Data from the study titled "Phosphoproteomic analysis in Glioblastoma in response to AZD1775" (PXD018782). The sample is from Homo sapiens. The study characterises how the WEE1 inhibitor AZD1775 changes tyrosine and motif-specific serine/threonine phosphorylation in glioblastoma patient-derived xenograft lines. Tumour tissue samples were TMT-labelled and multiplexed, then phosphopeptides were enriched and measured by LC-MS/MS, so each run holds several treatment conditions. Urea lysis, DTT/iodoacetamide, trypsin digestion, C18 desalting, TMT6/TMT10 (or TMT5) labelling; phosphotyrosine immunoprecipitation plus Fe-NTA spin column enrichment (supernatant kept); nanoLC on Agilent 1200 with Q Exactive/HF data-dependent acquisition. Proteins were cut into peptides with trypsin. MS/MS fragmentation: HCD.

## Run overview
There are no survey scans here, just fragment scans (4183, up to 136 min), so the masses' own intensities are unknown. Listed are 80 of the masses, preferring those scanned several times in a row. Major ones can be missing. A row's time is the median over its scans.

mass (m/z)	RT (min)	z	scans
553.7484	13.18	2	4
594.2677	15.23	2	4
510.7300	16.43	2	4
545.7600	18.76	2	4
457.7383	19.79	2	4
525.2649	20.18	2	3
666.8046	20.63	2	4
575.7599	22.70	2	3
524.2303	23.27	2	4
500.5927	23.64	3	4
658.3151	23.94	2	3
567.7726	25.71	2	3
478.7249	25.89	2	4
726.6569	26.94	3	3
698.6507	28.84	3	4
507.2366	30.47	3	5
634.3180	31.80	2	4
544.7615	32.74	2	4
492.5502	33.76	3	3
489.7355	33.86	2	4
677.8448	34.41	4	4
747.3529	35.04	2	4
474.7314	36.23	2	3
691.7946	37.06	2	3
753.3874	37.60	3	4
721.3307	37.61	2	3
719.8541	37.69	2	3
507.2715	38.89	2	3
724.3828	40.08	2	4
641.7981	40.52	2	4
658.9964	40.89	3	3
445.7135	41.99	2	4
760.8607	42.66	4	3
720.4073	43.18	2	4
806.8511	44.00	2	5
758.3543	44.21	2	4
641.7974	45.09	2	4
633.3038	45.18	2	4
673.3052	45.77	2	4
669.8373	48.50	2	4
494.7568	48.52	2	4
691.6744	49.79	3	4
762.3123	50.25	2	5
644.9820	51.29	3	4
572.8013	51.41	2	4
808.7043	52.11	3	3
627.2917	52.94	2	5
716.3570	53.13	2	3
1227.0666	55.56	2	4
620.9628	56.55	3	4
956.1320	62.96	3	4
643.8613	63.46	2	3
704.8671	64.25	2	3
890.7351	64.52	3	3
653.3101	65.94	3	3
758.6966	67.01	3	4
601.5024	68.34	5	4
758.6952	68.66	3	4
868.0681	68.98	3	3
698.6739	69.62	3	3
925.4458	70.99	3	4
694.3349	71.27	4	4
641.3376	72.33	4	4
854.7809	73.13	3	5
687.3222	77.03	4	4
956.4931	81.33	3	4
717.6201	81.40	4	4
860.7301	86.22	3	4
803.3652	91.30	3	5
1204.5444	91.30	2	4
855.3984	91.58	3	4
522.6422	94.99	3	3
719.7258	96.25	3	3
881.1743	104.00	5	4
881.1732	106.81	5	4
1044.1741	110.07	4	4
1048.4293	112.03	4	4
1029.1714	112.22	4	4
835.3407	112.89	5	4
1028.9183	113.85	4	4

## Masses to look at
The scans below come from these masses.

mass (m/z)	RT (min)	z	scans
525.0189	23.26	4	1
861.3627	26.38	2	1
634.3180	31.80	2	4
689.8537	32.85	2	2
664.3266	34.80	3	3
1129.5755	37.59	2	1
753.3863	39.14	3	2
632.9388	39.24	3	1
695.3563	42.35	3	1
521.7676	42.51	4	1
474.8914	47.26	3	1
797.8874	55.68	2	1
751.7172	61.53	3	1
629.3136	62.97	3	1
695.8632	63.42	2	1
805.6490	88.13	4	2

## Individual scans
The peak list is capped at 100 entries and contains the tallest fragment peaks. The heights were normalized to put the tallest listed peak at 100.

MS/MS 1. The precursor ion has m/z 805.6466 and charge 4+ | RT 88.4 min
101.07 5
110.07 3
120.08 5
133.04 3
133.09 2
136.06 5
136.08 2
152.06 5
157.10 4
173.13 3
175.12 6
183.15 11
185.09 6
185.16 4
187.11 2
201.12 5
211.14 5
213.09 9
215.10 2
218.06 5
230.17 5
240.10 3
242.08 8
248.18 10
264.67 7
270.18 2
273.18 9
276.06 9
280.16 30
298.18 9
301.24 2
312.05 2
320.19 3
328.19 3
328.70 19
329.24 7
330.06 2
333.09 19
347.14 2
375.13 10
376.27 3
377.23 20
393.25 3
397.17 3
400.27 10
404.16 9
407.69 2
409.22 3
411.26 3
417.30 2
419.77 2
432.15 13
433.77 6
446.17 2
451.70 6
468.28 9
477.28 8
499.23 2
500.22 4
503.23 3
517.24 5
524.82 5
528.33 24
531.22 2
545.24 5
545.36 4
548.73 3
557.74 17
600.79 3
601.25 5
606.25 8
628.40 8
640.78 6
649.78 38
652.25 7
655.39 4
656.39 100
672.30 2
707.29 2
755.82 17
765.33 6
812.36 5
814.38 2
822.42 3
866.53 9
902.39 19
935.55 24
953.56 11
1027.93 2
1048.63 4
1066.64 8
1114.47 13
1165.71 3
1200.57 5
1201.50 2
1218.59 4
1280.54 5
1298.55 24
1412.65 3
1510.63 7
Proposed sequence: (+229.16)-VAQQPLSLVGC(+57.02)EVVPDPSPDHLY(+79.97)SFR, near certain
Fragment assignments: immonium Q 101.07 | immonium H 110.07 | immonium F 120.08 | immonium C(cam) 133.04 | immonium Y 136.08 | int. VG 157.10 | int. LS-CO 173.13 | y1 175.12 | int. PL-CO 183.15 | int. PS 185.09 | int. LS 201.12 | int. PL 211.14 | int. PD 213.09 | int. GC(+57.02) 218.06 | whole tag 230.17 | int. LVG 270.18 | int. PLS-H2O 280.16 | int. PLS 298.18 | a1 301.24 | int. EVV 328.19 | b1 329.24 | int. PDPS 397.17 | b2 400.27 | y3 409.22 | int. PLSL 411.26 | int. VGC(+57.02)E 446.17 | y6(2+) 451.70 | b3 528.33 | y8-H2O(2+) 548.73 | y8(2+) 557.74 | y9(2+) 601.25 | a4 628.40 | y10-H2O(2+) 640.78 | y10(2+) 649.78 | y4 652.25 | b4 656.39 | y11(2+) 707.29 | y12(2+) 755.82 | y5 765.33 | b6 866.53 | y6 902.39 | b7-H2O 935.55 | b7 953.56 | y17(2+) 1027.93 | b8-H2O 1048.63 | b8 1066.64 | y8 1114.47 | b9 1165.71 | y9 1201.50 | y10-H2O 1280.54 | y10 1298.55 | y12 1510.63

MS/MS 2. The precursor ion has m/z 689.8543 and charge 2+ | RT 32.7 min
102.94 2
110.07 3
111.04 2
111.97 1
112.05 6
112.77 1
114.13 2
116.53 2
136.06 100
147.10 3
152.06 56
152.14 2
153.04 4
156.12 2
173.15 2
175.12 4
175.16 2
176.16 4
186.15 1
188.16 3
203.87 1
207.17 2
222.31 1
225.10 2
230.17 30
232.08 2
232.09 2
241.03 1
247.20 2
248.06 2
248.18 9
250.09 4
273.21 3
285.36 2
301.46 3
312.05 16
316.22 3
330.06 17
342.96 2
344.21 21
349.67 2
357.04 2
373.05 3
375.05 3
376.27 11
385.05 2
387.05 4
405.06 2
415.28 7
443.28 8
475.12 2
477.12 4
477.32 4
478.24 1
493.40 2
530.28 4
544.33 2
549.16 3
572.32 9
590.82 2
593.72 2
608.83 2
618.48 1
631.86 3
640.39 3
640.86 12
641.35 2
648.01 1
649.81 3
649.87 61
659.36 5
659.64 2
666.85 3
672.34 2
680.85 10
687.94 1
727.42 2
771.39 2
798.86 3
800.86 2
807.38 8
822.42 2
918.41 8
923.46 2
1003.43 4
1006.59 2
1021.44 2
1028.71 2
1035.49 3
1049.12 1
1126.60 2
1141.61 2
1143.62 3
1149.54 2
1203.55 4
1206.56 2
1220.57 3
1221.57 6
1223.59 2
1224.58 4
Proposed sequence: (+229.16)-NVESY(+79.97)TK(+229.16), near certain
Fragment assignments: whole tag 230.17 | a1 316.22 | b1 344.21 | y1 376.27 | a2 415.28 | b2 443.28 | y2 477.32 | a3 544.33 | b3 572.32 | parent-H3PO4(2+) 640.86 | b4 659.36 | parent-H2O(2+) 680.85 | y4 807.38 | y5-H2O 918.41 | b6 1003.43 | y6 1035.49

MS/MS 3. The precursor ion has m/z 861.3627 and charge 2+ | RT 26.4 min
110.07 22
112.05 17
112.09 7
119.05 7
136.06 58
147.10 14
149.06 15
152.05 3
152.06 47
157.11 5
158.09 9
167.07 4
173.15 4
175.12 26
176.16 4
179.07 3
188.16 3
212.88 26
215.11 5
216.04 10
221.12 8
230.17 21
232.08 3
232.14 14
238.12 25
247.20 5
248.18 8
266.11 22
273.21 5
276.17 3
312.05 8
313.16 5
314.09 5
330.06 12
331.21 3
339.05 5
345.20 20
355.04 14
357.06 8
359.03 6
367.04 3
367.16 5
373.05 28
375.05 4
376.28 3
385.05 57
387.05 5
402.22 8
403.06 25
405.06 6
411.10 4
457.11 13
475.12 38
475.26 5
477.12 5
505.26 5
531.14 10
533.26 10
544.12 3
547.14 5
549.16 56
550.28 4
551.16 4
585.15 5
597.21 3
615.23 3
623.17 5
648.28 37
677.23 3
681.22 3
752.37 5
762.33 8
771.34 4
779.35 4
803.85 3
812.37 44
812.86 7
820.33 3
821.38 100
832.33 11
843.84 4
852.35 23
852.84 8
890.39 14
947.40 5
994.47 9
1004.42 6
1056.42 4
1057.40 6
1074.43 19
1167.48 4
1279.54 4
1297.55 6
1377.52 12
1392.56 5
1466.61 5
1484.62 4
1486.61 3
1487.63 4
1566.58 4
Proposed sequence: (+229.16)-DGMDNQGGY(+79.97)GSVGR, very likely
Fragment assignments: immonium R-NH3 112.09 | y1-H2O 157.11 | y1-NH3 158.09 | y1 175.12 | y2-NH3 215.11 | immonium Y(ph) 216.04 | whole tag 230.17 | y2 232.14 | y3 331.21 | b1 345.20 | b2 402.22 | y5 475.26 | a3 505.26 | b3 533.26 | b4 648.28 | b5 762.33 | parent-H3PO4(2+) 812.37 | y8 832.33 | parent-H2O(2+) 852.35 | parent-NH3(2+) 852.84 | b6 890.39 | b7 947.40 | b8 1004.42 | y10-H2O 1056.42 | y10-NH3 1057.40 | y10 1074.43 | y13 1377.52

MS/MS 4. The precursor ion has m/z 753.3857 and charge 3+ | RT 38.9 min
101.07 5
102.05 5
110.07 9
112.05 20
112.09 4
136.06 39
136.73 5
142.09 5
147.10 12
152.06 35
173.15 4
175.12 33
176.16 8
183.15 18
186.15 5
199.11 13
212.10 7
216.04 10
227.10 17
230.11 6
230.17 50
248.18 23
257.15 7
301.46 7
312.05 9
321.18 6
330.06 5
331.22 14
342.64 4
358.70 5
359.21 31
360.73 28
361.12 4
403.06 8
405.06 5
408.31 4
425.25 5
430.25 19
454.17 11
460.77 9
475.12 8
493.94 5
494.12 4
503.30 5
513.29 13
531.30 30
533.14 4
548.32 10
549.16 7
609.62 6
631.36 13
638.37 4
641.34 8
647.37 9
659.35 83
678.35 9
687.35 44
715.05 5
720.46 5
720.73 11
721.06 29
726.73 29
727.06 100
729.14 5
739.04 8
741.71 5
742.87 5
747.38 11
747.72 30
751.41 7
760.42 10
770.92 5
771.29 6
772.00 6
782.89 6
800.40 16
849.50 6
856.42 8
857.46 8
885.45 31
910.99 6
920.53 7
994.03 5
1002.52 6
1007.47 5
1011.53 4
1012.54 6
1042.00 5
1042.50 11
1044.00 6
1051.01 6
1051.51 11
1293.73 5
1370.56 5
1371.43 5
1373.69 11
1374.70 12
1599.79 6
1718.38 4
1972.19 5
Proposed sequence: (+229.16)-EATQPEPIY(+79.97)AESTK(+229.16)R, near certain
Fragment assignments: immonium Q 101.07 | immonium E 102.05 | immonium R-NH3 112.09 | y1 175.12 | immonium Y(ph) 216.04 | whole tag 230.17 | a1 331.22 | b1 359.21 | y4(2+) 360.73 | y5(2+) 425.25 | b2 430.25 | int. PIY(+79.97) 454.17 | y6(2+) 460.77 | a3 503.30 | b3-H2O 513.29 | b3 531.30 | a4 631.36 | b4-H2O 641.34 | b4 659.35 | y9-H2O(2+) 678.35 | y9(2+) 687.35 | y4 720.46 | parent-H3PO4(3+) 720.73 | y10-H2O(2+) 742.87 | parent-H2O(3+) 747.38 | parent-NH3(3+) 747.72 | y11(2+) 800.40 | y5 849.50 | a6 857.46 | b6 885.45 | y6 920.53 | y9 1373.69 | y9 13C 1374.70 | y11 1599.79

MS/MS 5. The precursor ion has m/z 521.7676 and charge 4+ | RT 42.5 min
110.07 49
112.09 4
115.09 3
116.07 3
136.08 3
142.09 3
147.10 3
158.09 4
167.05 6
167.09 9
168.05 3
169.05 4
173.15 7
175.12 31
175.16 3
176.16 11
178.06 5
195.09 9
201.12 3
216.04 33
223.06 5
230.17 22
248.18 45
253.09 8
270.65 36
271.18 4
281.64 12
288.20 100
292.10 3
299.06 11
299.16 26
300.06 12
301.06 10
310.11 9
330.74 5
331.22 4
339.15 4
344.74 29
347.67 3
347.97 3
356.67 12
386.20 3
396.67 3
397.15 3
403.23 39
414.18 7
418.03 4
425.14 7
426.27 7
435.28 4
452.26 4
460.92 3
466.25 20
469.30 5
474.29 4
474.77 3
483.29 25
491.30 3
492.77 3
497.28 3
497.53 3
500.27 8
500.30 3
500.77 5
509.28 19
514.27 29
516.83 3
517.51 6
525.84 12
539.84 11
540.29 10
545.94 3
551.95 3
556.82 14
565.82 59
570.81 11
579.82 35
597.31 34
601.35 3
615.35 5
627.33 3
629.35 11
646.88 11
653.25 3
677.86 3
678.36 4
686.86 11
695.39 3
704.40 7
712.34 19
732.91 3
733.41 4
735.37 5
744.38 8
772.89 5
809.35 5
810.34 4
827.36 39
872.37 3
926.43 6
Proposed sequence: (+229.16)-TK(+229.16)Y(+79.97)NLVDDGHDLR, near certain
Fragment assignments: immonium H 110.07 | immonium R-NH3 112.09 | immonium Y 136.08 | y1-NH3 158.09 | int. GH-CO 167.09 | y1 175.12 | int. GH 195.09 | immonium Y(ph) 216.04 | whole tag 230.17 | int. HD 253.09 | y4(2+) 270.65 | y2-NH3 271.18 | y2 288.20 | y5(2+) 299.16 | int. DGH 310.11 | b1 331.22 | b2(2+) 344.74 | y6-H2O(2+) 347.67 | y6(2+) 356.67 | y3-NH3 386.20 | y3 403.23 | y7(2+) 414.18 | int. DDGH 425.14 | b3(2+) 466.25 | parent-H3PO4(4+) 497.28 | parent-H3PO4(4+) 13C 497.53 | b4-H2O(2+) 514.27 | parent-NH3(4+) 517.51 | y4 540.29 | b5-H2O(2+) 570.81 | b5(2+) 579.82 | y5 597.31 | b6(2+) 629.35 | b7-H2O(2+) 677.86 | b7-H2O(2+) 13C 678.36 | b7(2+) 686.86 | y6 712.34 | b8-H2O(2+) 735.37 | b8(2+) 744.38 | b9(2+) 772.89 | y7-H2O 809.35 | y7-NH3 810.34 | y7 827.36 | y8 926.43

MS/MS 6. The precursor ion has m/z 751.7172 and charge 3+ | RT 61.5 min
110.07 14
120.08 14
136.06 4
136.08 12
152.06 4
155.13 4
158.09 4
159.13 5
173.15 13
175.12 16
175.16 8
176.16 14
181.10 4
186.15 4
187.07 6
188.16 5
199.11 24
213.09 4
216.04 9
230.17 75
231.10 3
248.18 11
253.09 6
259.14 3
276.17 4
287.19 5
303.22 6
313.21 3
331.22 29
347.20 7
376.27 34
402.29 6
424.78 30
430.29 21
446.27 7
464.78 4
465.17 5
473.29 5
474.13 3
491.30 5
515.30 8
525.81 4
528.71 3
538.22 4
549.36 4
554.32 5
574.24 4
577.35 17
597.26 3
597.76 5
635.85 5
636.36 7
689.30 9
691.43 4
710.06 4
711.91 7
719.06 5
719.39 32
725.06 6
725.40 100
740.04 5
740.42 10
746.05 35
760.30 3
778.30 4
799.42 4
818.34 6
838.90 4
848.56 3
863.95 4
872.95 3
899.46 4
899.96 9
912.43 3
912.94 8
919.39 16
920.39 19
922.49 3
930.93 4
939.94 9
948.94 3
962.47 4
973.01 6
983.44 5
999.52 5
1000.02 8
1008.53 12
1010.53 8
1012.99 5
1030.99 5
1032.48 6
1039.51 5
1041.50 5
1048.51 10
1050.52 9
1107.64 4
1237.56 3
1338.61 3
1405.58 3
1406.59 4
Proposed sequence: (+229.16)-TVFYY(+79.97)YGSDK(+229.16)DK(+229.16), very likely
Fragment assignments: immonium F 120.08 | immonium Y 136.08 | immonium Y(ph) 216.04 | whole tag 230.17 | a1 303.22 | b1 331.22 | y1 376.27 | a2 402.29 | y3(2+) 424.78 | b2 430.29 | y2-H2O 473.29 | y2 491.30 | y5(2+) 525.81 | a3 549.36 | y6(2+) 554.32 | b3 577.35 | y7(2+) 635.85 | y7(2+) 13C 636.36 | parent-H3PO4(3+) 719.06 | b4 740.42 | parent-NH3(3+) 746.05 | y9(2+) 838.90 | y3 848.56 | y10(2+) 912.43 | b11-NH3(2+) 930.93 | b5 983.44 | y6 1107.64 | b9 1405.58 | b9 13C 1406.59

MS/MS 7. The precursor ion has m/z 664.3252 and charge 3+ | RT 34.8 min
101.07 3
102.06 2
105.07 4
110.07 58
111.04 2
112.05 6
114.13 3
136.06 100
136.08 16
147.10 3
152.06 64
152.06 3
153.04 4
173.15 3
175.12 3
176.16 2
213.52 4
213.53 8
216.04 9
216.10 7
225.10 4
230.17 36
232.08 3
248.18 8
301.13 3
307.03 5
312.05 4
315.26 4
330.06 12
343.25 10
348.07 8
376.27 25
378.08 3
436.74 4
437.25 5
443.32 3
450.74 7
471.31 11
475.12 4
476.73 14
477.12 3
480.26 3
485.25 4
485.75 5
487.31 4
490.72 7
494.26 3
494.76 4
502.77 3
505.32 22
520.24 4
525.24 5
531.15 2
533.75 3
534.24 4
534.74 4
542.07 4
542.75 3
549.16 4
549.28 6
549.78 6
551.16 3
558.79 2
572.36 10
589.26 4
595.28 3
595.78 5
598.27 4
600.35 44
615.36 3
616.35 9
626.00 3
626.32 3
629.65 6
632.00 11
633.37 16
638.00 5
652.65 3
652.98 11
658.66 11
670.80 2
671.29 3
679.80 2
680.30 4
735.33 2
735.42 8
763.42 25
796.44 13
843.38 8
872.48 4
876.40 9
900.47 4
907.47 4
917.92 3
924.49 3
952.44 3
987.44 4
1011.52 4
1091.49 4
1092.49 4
Proposed sequence: (+229.16)-LQEYHS(+79.97)QYQEK(+229.16), very likely
Fragment assignments: immonium Q 101.07 | immonium E 102.06 | immonium H 110.07 | immonium Y 136.08 | whole tag 230.17 | int. YH 301.13 | a1 315.26 | b1 343.25 | y1 376.27 | a2 443.32 | b5(2+) 450.74 | b2 471.31 | b6-H3PO4(2+) 485.25 | b6-H3PO4(2+) 13C 485.75 | y2-H2O 487.31 | y2 505.32 | b6-H2O(2+) 525.24 | b6(2+) 534.24 | b6(2+) 13C 534.74 | b7-H3PO4(2+) 549.28 | b7-H3PO4(2+) 13C 549.78 | a3 572.36 | b7-H2O(2+) 589.26 | b7(2+) 598.27 | b3 600.35 | y3-H2O 615.36 | y3-NH3 616.35 | y3 633.37 | parent-NH3(3+) 658.66 | b8-H2O(2+) 670.80 | b8-NH3(2+) 671.29 | b8(2+) 679.80 | b8(2+) 13C 680.30 | a4 735.42 | b4 763.42 | y4 796.44 | a5 872.48 | b5 900.47 | y5-NH3 907.47 | y5 924.49 | y6 1091.49 | y6 13C 1092.49

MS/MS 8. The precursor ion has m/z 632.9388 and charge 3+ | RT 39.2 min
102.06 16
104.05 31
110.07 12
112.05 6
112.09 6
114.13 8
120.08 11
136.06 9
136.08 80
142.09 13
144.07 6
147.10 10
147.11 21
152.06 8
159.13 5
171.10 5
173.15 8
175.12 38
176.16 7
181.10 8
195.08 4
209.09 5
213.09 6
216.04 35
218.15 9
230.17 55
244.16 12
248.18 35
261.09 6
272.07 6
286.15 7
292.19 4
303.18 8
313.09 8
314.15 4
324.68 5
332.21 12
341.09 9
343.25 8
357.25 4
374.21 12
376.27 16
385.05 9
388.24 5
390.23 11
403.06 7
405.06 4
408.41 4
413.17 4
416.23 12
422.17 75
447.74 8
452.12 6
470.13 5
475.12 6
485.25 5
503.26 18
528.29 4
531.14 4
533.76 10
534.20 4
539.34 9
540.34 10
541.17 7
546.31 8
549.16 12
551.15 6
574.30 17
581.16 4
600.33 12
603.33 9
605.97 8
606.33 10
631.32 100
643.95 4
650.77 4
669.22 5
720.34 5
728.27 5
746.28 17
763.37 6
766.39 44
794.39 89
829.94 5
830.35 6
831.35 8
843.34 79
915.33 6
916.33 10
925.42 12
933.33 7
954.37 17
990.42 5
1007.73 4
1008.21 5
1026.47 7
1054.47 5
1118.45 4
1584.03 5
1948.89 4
Proposed sequence: (+229.16)-GESAGYMEPY(+79.97)EAQR, near certain
Fragment assignments: immonium E 102.06 | immonium M 104.05 | immonium R-NH3 112.09 | immonium Y 136.08 | y1 175.12 | immonium Y(ph) 216.04 | whole tag 230.17 | int. ME 261.09 | y2-NH3 286.15 | y2 303.18 | int. PY(+79.97)-CO 313.09 | int. PY(+79.97) 341.09 | y3 374.21 | a2 388.24 | y6-H2O(2+) 413.17 | b2 416.23 | y6(2+) 422.17 | int. EPY(+79.97)-H2O 452.12 | int. EPY(+79.97) 470.13 | y4-H2O 485.25 | b3 503.26 | int. PY(+79.97)EA 541.17 | a4 546.31 | b4 574.30 | a5 603.33 | b5 631.32 | y5-H2O 728.27 | y5 746.28 | a6 766.39 | b6 794.39 | y6 843.34 | b7 925.42 | y7-H2O 954.37 | a8 1026.47 | b8 1054.47

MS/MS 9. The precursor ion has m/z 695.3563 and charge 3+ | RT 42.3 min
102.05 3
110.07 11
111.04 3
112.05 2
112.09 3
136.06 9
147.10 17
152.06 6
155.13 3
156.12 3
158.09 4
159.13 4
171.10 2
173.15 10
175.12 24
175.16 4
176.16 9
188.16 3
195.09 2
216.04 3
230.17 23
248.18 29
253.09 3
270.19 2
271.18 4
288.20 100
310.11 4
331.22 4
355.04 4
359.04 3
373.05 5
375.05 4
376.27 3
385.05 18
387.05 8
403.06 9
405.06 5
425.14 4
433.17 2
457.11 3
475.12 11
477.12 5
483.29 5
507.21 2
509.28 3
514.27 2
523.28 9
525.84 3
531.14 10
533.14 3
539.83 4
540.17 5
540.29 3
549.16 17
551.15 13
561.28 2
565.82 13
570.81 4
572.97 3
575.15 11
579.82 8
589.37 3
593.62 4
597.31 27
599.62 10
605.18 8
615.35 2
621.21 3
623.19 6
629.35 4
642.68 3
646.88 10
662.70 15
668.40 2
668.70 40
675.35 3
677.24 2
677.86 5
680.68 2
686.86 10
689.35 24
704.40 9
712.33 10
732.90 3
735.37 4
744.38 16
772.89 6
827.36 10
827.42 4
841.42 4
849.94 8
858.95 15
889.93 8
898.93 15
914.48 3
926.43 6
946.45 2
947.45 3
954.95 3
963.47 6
Same neutral mass as scan 5, in a different charge state and at about the same time. The peaks in common include scan 5's b9(2+), y1, y2, y4, y5, y6, y7 and y8.
Proposed sequence: (+229.16)-TK(+229.16)Y(+79.97)NLVDDGHDLR, near certain
Fragment assignments: immonium H 110.07 | immonium R-NH3 112.09 | y1-NH3 158.09 | y1 175.12 | int. GH 195.09 | immonium Y(ph) 216.04 | whole tag 230.17 | int. HD 253.09 | y2-H2O 270.19 | y2-NH3 271.18 | y2 288.20 | int. DGH 310.11 | b1 331.22 | int. DDGH 425.14 | b4-H2O(2+) 514.27 | b4(2+) 523.28 | y4 540.29 | b5-H2O(2+) 570.81 | b5(2+) 579.82 | y5 597.31 | b6(2+) 629.35 | parent-H3PO4(3+) 662.70 | b7-H2O(2+) 677.86 | b7(2+) 686.86 | parent-H2O(3+) 689.35 | y6 712.33 | b8-H2O(2+) 735.37 | b8(2+) 744.38 | b9(2+) 772.89 | y7 827.36 | b10(2+) 841.42 | b11-H2O(2+) 889.93 | b11(2+) 898.93 | b3-NH3 914.48 | y8 926.43

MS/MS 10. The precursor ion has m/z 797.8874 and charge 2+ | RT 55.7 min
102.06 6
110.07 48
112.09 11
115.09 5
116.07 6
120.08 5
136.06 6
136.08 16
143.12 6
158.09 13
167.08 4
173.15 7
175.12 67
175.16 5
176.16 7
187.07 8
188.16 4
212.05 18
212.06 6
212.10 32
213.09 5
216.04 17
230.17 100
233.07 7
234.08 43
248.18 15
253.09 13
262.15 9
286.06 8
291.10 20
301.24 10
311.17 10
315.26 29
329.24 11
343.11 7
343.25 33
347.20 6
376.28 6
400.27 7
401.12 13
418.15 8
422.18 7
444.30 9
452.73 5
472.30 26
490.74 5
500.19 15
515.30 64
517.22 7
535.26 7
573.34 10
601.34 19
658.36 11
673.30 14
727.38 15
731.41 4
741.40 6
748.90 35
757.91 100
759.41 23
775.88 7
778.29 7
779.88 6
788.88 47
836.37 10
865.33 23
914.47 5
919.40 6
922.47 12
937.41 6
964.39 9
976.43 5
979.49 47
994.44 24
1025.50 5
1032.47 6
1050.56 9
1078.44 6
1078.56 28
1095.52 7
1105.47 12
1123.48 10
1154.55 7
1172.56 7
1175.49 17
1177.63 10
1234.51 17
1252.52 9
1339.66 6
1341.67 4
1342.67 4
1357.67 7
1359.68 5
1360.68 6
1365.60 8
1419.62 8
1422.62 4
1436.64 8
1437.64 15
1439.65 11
Proposed sequence: (+229.16)-IEEGTYGVVY(+79.97)R, near certain
Fragment assignments: immonium E 102.06 | immonium R-NH3 112.09 | immonium Y 136.08 | y1-NH3 158.09 | y1 175.12 | int. EG 187.07 | immonium Y(ph) 216.04 | whole tag 230.17 | a1 315.26 | int. VY(+79.97) 343.11 | b1 343.25 | y2-NH3 401.12 | y2 418.15 | a2 444.30 | b2 472.30 | y3-NH3 500.19 | y3 517.22 | a3 573.34 | b3 601.34 | b4 658.36 | y5 673.30 | a5 731.41 | b5-H2O 741.40 | parent-H3PO4(2+) 748.90 | b5 759.41 | parent-H2O(2+) 788.88 | y6 836.37 | y7-H2O 919.40 | b6 922.47 | y7 937.41 | y8-H2O 976.43 | b7 979.49 | y8 994.44 | a8 1050.56 | b8 1078.56 | y9-H2O 1105.47 | y9 1123.48 | b9 1177.63 | y10-H2O 1234.51 | y10 1252.52

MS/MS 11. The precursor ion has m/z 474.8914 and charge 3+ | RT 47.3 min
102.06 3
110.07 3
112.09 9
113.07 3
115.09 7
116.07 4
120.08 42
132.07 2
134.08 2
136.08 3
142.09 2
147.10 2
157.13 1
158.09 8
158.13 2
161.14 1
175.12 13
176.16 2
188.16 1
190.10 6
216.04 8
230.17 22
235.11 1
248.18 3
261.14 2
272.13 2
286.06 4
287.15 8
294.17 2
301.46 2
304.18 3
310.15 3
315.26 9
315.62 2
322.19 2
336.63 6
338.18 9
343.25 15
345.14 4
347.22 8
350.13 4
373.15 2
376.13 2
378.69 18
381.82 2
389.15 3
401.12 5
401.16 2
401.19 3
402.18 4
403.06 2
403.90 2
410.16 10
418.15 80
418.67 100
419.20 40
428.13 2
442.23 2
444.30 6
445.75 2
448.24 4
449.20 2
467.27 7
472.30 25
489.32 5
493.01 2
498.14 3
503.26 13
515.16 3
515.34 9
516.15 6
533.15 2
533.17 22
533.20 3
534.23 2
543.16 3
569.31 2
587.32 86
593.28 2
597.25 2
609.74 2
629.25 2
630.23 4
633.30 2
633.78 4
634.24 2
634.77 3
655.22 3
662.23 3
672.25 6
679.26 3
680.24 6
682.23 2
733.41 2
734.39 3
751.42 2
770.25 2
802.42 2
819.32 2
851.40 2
Proposed sequence: (+229.16)-LEDFRDY(+79.97)R, near certain
Fragment assignments: immonium E 102.06 | immonium R-NH3 112.09 | immonium F 120.08 | immonium Y 136.08 | y1-NH3 158.09 | y1 175.12 | immonium Y(ph) 216.04 | whole tag 230.17 | int. RD 272.13 | int. FR 304.18 | a1 315.26 | y4-NH3(2+) 336.63 | b1 343.25 | y4(2+) 345.14 | y2-NH3 401.12 | y5-NH3(2+) 410.16 | y2 418.15 | y5(2+) 418.67 | int. DFR 419.20 | parent-H3PO4(3+) 442.23 | a2 444.30 | b5(2+) 445.75 | b2 472.30 | b6(2+) 503.26 | y3-H2O 515.16 | y3-NH3 516.15 | y3 533.17 | int. DFRD 534.23 | b3-H2O 569.31 | b3 587.32 | int. FRDY(+79.97) 662.23 | y4-NH3 672.25 | b4 734.39 | y5-NH3 819.32

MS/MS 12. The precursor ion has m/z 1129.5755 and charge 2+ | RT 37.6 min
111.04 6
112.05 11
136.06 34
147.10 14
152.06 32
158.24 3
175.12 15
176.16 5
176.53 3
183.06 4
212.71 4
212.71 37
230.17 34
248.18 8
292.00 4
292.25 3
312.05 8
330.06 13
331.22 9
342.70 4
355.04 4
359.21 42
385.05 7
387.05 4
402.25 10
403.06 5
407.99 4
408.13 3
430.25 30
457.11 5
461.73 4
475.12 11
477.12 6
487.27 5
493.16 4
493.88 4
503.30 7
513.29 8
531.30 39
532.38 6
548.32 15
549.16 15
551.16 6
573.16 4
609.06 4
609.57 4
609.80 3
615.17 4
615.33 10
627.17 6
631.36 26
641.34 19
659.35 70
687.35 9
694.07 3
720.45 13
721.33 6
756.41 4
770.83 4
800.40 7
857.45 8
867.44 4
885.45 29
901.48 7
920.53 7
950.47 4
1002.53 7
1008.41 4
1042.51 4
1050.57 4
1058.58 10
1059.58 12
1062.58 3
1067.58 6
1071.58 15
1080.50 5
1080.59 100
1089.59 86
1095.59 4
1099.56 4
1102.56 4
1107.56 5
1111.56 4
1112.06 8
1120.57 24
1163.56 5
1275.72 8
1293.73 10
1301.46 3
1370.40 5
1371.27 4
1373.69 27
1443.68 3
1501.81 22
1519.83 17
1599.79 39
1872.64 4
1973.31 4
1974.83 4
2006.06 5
The same neutral mass as scan 4, in a different charge state. Shared peaks include that scan's b6, y1, y4, y6, y9, y9(2+), y11 and y11(2+).
Proposed sequence: (+229.16)-EATQPEPIY(+79.97)AESTK(+229.16)R, near certain
Fragment assignments: y1 175.12 | whole tag 230.17 | a1 331.22 | b1 359.21 | a2 402.25 | b2 430.25 | a3 503.30 | b3-H2O 513.29 | b3 531.30 | y2 532.38 | a4 631.36 | b4-H2O 641.34 | b4 659.35 | y9(2+) 687.35 | y4 720.45 | b5 756.41 | y11(2+) 800.40 | a6 857.45 | b6-H2O 867.44 | b6 885.45 | y6 920.53 | y14(2+) 950.47 | parent-H3PO4(2+) 1080.59 | b8 1095.59 | parent-H2O(2+) 1120.57 | y7 1163.56 | y9 1373.69 | y11 1599.79

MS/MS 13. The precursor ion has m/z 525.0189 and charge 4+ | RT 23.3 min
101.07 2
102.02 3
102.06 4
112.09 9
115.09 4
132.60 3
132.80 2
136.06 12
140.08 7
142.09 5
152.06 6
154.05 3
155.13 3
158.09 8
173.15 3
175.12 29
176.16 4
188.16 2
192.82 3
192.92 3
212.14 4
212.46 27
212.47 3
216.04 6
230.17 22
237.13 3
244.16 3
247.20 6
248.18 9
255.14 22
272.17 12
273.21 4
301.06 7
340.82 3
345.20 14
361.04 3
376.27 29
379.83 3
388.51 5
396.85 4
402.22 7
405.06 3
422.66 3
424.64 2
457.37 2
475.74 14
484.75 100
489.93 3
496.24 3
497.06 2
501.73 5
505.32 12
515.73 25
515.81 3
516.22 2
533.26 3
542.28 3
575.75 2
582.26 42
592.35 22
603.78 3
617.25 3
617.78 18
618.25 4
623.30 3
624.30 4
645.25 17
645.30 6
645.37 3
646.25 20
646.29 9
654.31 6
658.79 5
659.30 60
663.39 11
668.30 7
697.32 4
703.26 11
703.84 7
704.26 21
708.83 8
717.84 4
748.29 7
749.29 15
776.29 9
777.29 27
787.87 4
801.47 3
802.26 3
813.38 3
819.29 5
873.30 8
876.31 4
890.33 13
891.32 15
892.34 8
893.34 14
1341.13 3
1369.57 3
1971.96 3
Proposed sequence: (+229.16)-HY(+79.97)RGPAGDATVASEK(+229.16), near certain
Fragment assignments: immonium E 102.06 | immonium R-NH3 112.09 | immonium Y(ph) 216.04 | whole tag 230.17 | y2-H2O(2+) 244.16 | y1 376.27 | b8(3+) 388.51 | b6(2+) 496.24 | y2 505.32 | b8(2+) 582.26 | y3 592.35 | b9(2+) 617.78 | y4-H2O 645.37 | b10-H2O(2+) 659.30 | y4 663.39 | b10(2+) 668.30 | b11-H2O(2+) 708.83 | b11(2+) 717.84 | b13-H2O(2+) 787.87

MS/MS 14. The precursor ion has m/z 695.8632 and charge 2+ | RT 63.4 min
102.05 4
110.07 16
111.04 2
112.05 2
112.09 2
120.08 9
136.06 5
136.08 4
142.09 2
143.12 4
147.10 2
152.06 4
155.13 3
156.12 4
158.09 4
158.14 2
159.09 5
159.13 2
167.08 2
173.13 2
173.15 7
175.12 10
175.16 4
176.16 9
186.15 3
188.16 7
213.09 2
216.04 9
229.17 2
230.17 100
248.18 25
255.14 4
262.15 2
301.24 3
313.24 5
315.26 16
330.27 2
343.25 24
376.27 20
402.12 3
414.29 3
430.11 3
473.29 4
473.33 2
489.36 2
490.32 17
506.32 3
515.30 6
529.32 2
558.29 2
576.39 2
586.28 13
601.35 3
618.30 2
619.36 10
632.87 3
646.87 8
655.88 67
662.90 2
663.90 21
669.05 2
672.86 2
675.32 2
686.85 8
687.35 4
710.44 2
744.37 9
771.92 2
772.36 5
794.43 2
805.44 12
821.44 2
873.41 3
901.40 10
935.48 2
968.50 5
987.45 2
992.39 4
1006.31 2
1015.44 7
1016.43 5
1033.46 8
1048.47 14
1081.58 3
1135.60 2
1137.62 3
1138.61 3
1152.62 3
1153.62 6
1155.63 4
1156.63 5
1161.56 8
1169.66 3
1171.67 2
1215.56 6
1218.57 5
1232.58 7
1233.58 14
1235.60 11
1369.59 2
Proposed sequence: (+229.16)-LY(+79.97)WGDAK(+229.16), toss-up / (+229.16)-IY(+79.97)WGDAK(+229.16), toss-up
Fragment assignments (first sequence): immonium Y 136.08 | immonium W 159.09 | immonium Y(ph) 216.04 | whole tag 230.17 | a1 315.26 | b1 343.25 | y1 376.27 | a2 558.29 | b2 586.28 | y4-H2O 601.35 | y4 619.36 | parent-H3PO4(2+) 646.87 | parent-H2O(2+) 686.85 | parent-NH3(2+) 687.35 | a3 744.37 | b3 772.36 | y5 805.44 | a6 987.45 | b6 1015.44 | y6 1048.47

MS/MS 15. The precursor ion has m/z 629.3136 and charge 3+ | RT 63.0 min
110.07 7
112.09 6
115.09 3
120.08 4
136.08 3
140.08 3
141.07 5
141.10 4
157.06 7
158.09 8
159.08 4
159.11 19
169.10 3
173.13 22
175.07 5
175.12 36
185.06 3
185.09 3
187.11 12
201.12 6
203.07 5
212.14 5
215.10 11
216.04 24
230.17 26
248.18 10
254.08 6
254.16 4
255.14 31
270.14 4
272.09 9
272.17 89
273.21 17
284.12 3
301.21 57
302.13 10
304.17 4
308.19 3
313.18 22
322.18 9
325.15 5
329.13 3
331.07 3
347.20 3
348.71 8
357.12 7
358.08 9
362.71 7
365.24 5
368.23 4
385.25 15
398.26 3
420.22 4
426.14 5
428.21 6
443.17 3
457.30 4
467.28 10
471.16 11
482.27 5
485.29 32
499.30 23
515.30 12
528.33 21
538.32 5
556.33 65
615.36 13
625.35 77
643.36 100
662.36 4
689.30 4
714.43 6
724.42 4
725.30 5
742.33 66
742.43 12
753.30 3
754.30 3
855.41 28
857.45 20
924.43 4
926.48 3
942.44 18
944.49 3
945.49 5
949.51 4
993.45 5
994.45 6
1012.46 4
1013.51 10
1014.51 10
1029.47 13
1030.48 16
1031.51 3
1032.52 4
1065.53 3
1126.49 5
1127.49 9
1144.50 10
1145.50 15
Proposed sequence: (+229.16)-APSASVDSSLY(+79.97)NLPR, near certain
Fragment assignments: immonium R-NH3 112.09 | immonium Y 136.08 | int. SA-H2O 141.07 | int. SS-H2O 157.06 | y1-NH3 158.09 | int. SA 159.08 | int. SV-CO 159.11 | int. SV-H2O 169.10 | int. SL-CO 173.13 | int. SS 175.07 | y1 175.12 | int. DS-H2O 185.06 | int. PS 185.09 | int. SV 187.11 | int. SL 201.12 | int. DS 203.07 | int. VD 215.10 | immonium Y(ph) 216.04 | whole tag 230.17 | y2-H2O 254.16 | y2-NH3 255.14 | y2 272.17 | a1 273.21 | int. SVD-H2O 284.12 | b1 301.21 | int. SVD 302.13 | int. LY(+79.97)-CO 329.13 | int. LY(+79.97) 357.12 | int. Y(+79.97)N 358.08 | y3-NH3 368.23 | y3 385.25 | b2 398.26 | y6(2+) 428.21 | a3 457.30 | b3-H2O 467.28 | int. LY(+79.97)N 471.16 | y4-NH3 482.27 | b3 485.29 | y4 499.30 | a4 528.33 | b4-H2O 538.32 | b4 556.33 | a5 615.36 | b5-H2O 625.35 | b5 643.36 | a6 714.43 | b6-H2O 724.42 | y5-NH3 725.30 | y5 742.33 | b6 742.43 | y6 855.41 | b7 857.45 | y7-H2O 924.43 | b8-H2O 926.48 | y7 942.44 | b8 944.49 | b9-H2O 1013.51 | b9-H2O 13C 1014.51 | y8 1029.47 | y8 13C 1030.48 | b9 1031.51 | b9 13C 1032.52 | y9-H2O 1126.49 | y9 1144.50

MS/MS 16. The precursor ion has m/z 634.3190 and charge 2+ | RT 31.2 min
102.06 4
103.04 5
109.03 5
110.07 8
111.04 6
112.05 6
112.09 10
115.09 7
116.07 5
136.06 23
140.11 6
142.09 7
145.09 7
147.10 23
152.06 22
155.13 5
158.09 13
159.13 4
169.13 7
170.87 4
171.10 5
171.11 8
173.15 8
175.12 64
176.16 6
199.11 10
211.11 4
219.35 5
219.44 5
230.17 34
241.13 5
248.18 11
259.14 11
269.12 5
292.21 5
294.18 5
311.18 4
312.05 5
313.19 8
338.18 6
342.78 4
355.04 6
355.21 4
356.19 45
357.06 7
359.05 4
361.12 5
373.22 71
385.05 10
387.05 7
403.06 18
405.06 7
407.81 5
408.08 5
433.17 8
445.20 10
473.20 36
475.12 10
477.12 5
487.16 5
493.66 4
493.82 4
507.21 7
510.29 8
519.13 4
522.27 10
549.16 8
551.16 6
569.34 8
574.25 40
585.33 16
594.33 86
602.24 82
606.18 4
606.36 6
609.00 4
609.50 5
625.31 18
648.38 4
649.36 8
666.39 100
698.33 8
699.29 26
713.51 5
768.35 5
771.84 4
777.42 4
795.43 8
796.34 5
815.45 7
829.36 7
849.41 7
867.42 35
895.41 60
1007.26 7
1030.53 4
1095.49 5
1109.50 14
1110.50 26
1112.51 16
Proposed sequence: (+229.16)-Y(+79.97)EPPVPTR, near certain
Fragment assignments: immonium E 102.06 | immonium R-NH3 112.09 | y1-NH3 158.09 | int. PT-CO 171.11 | y1 175.12 | int. PT 199.11 | whole tag 230.17 | y2-NH3 259.14 | int. PPV 294.18 | y3-H2O 355.21 | y3-NH3 356.19 | y3 373.22 | a1 445.20 | b1 473.20 | y5 569.34 | a2 574.25 | parent-H3PO4(2+) 585.33 | b2 602.24 | parent-H2O(2+) 625.31 | y6-H2O 648.38 | y6-NH3 649.36 | y6 666.39 | b3 699.29 | a4 768.35 | y7-H2O 777.42 | y7 795.43 | b4 796.34 | a5 867.42 | b5 895.41

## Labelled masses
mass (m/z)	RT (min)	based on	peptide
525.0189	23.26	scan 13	(+229.16)-HY(+79.97)RGPAGDATVASEK(+229.16)
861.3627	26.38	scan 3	(+229.16)-DGMDNQGGY(+79.97)GSVGR
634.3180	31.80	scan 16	(+229.16)-Y(+79.97)EPPVPTR
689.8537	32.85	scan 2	(+229.16)-NVESY(+79.97)TK(+229.16)
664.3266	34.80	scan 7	(+229.16)-LQEYHS(+79.97)QYQEK(+229.16)
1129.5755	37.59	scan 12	(+229.16)-EATQPEPIY(+79.97)AESTK(+229.16)R
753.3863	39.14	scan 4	(+229.16)-EATQPEPIY(+79.97)AESTK(+229.16)R
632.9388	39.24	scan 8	(+229.16)-GESAGYMEPY(+79.97)EAQR
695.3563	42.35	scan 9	(+229.16)-TK(+229.16)Y(+79.97)NLVDDGHDLR
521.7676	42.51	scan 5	(+229.16)-TK(+229.16)Y(+79.97)NLVDDGHDLR
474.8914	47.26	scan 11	(+229.16)-LEDFRDY(+79.97)R
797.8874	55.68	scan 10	(+229.16)-IEEGTYGVVY(+79.97)R
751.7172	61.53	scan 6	(+229.16)-TVFYY(+79.97)YGSDK(+229.16)DK(+229.16)
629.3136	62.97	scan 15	(+229.16)-APSASVDSSLY(+79.97)NLPR
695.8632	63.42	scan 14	(+229.16)-LY(+79.97)WGDAK(+229.16) (I or L uncertain)
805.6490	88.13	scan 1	(+229.16)-VAQQPLSLVGC(+57.02)EVVPDPSPDHLY(+79.97)SFR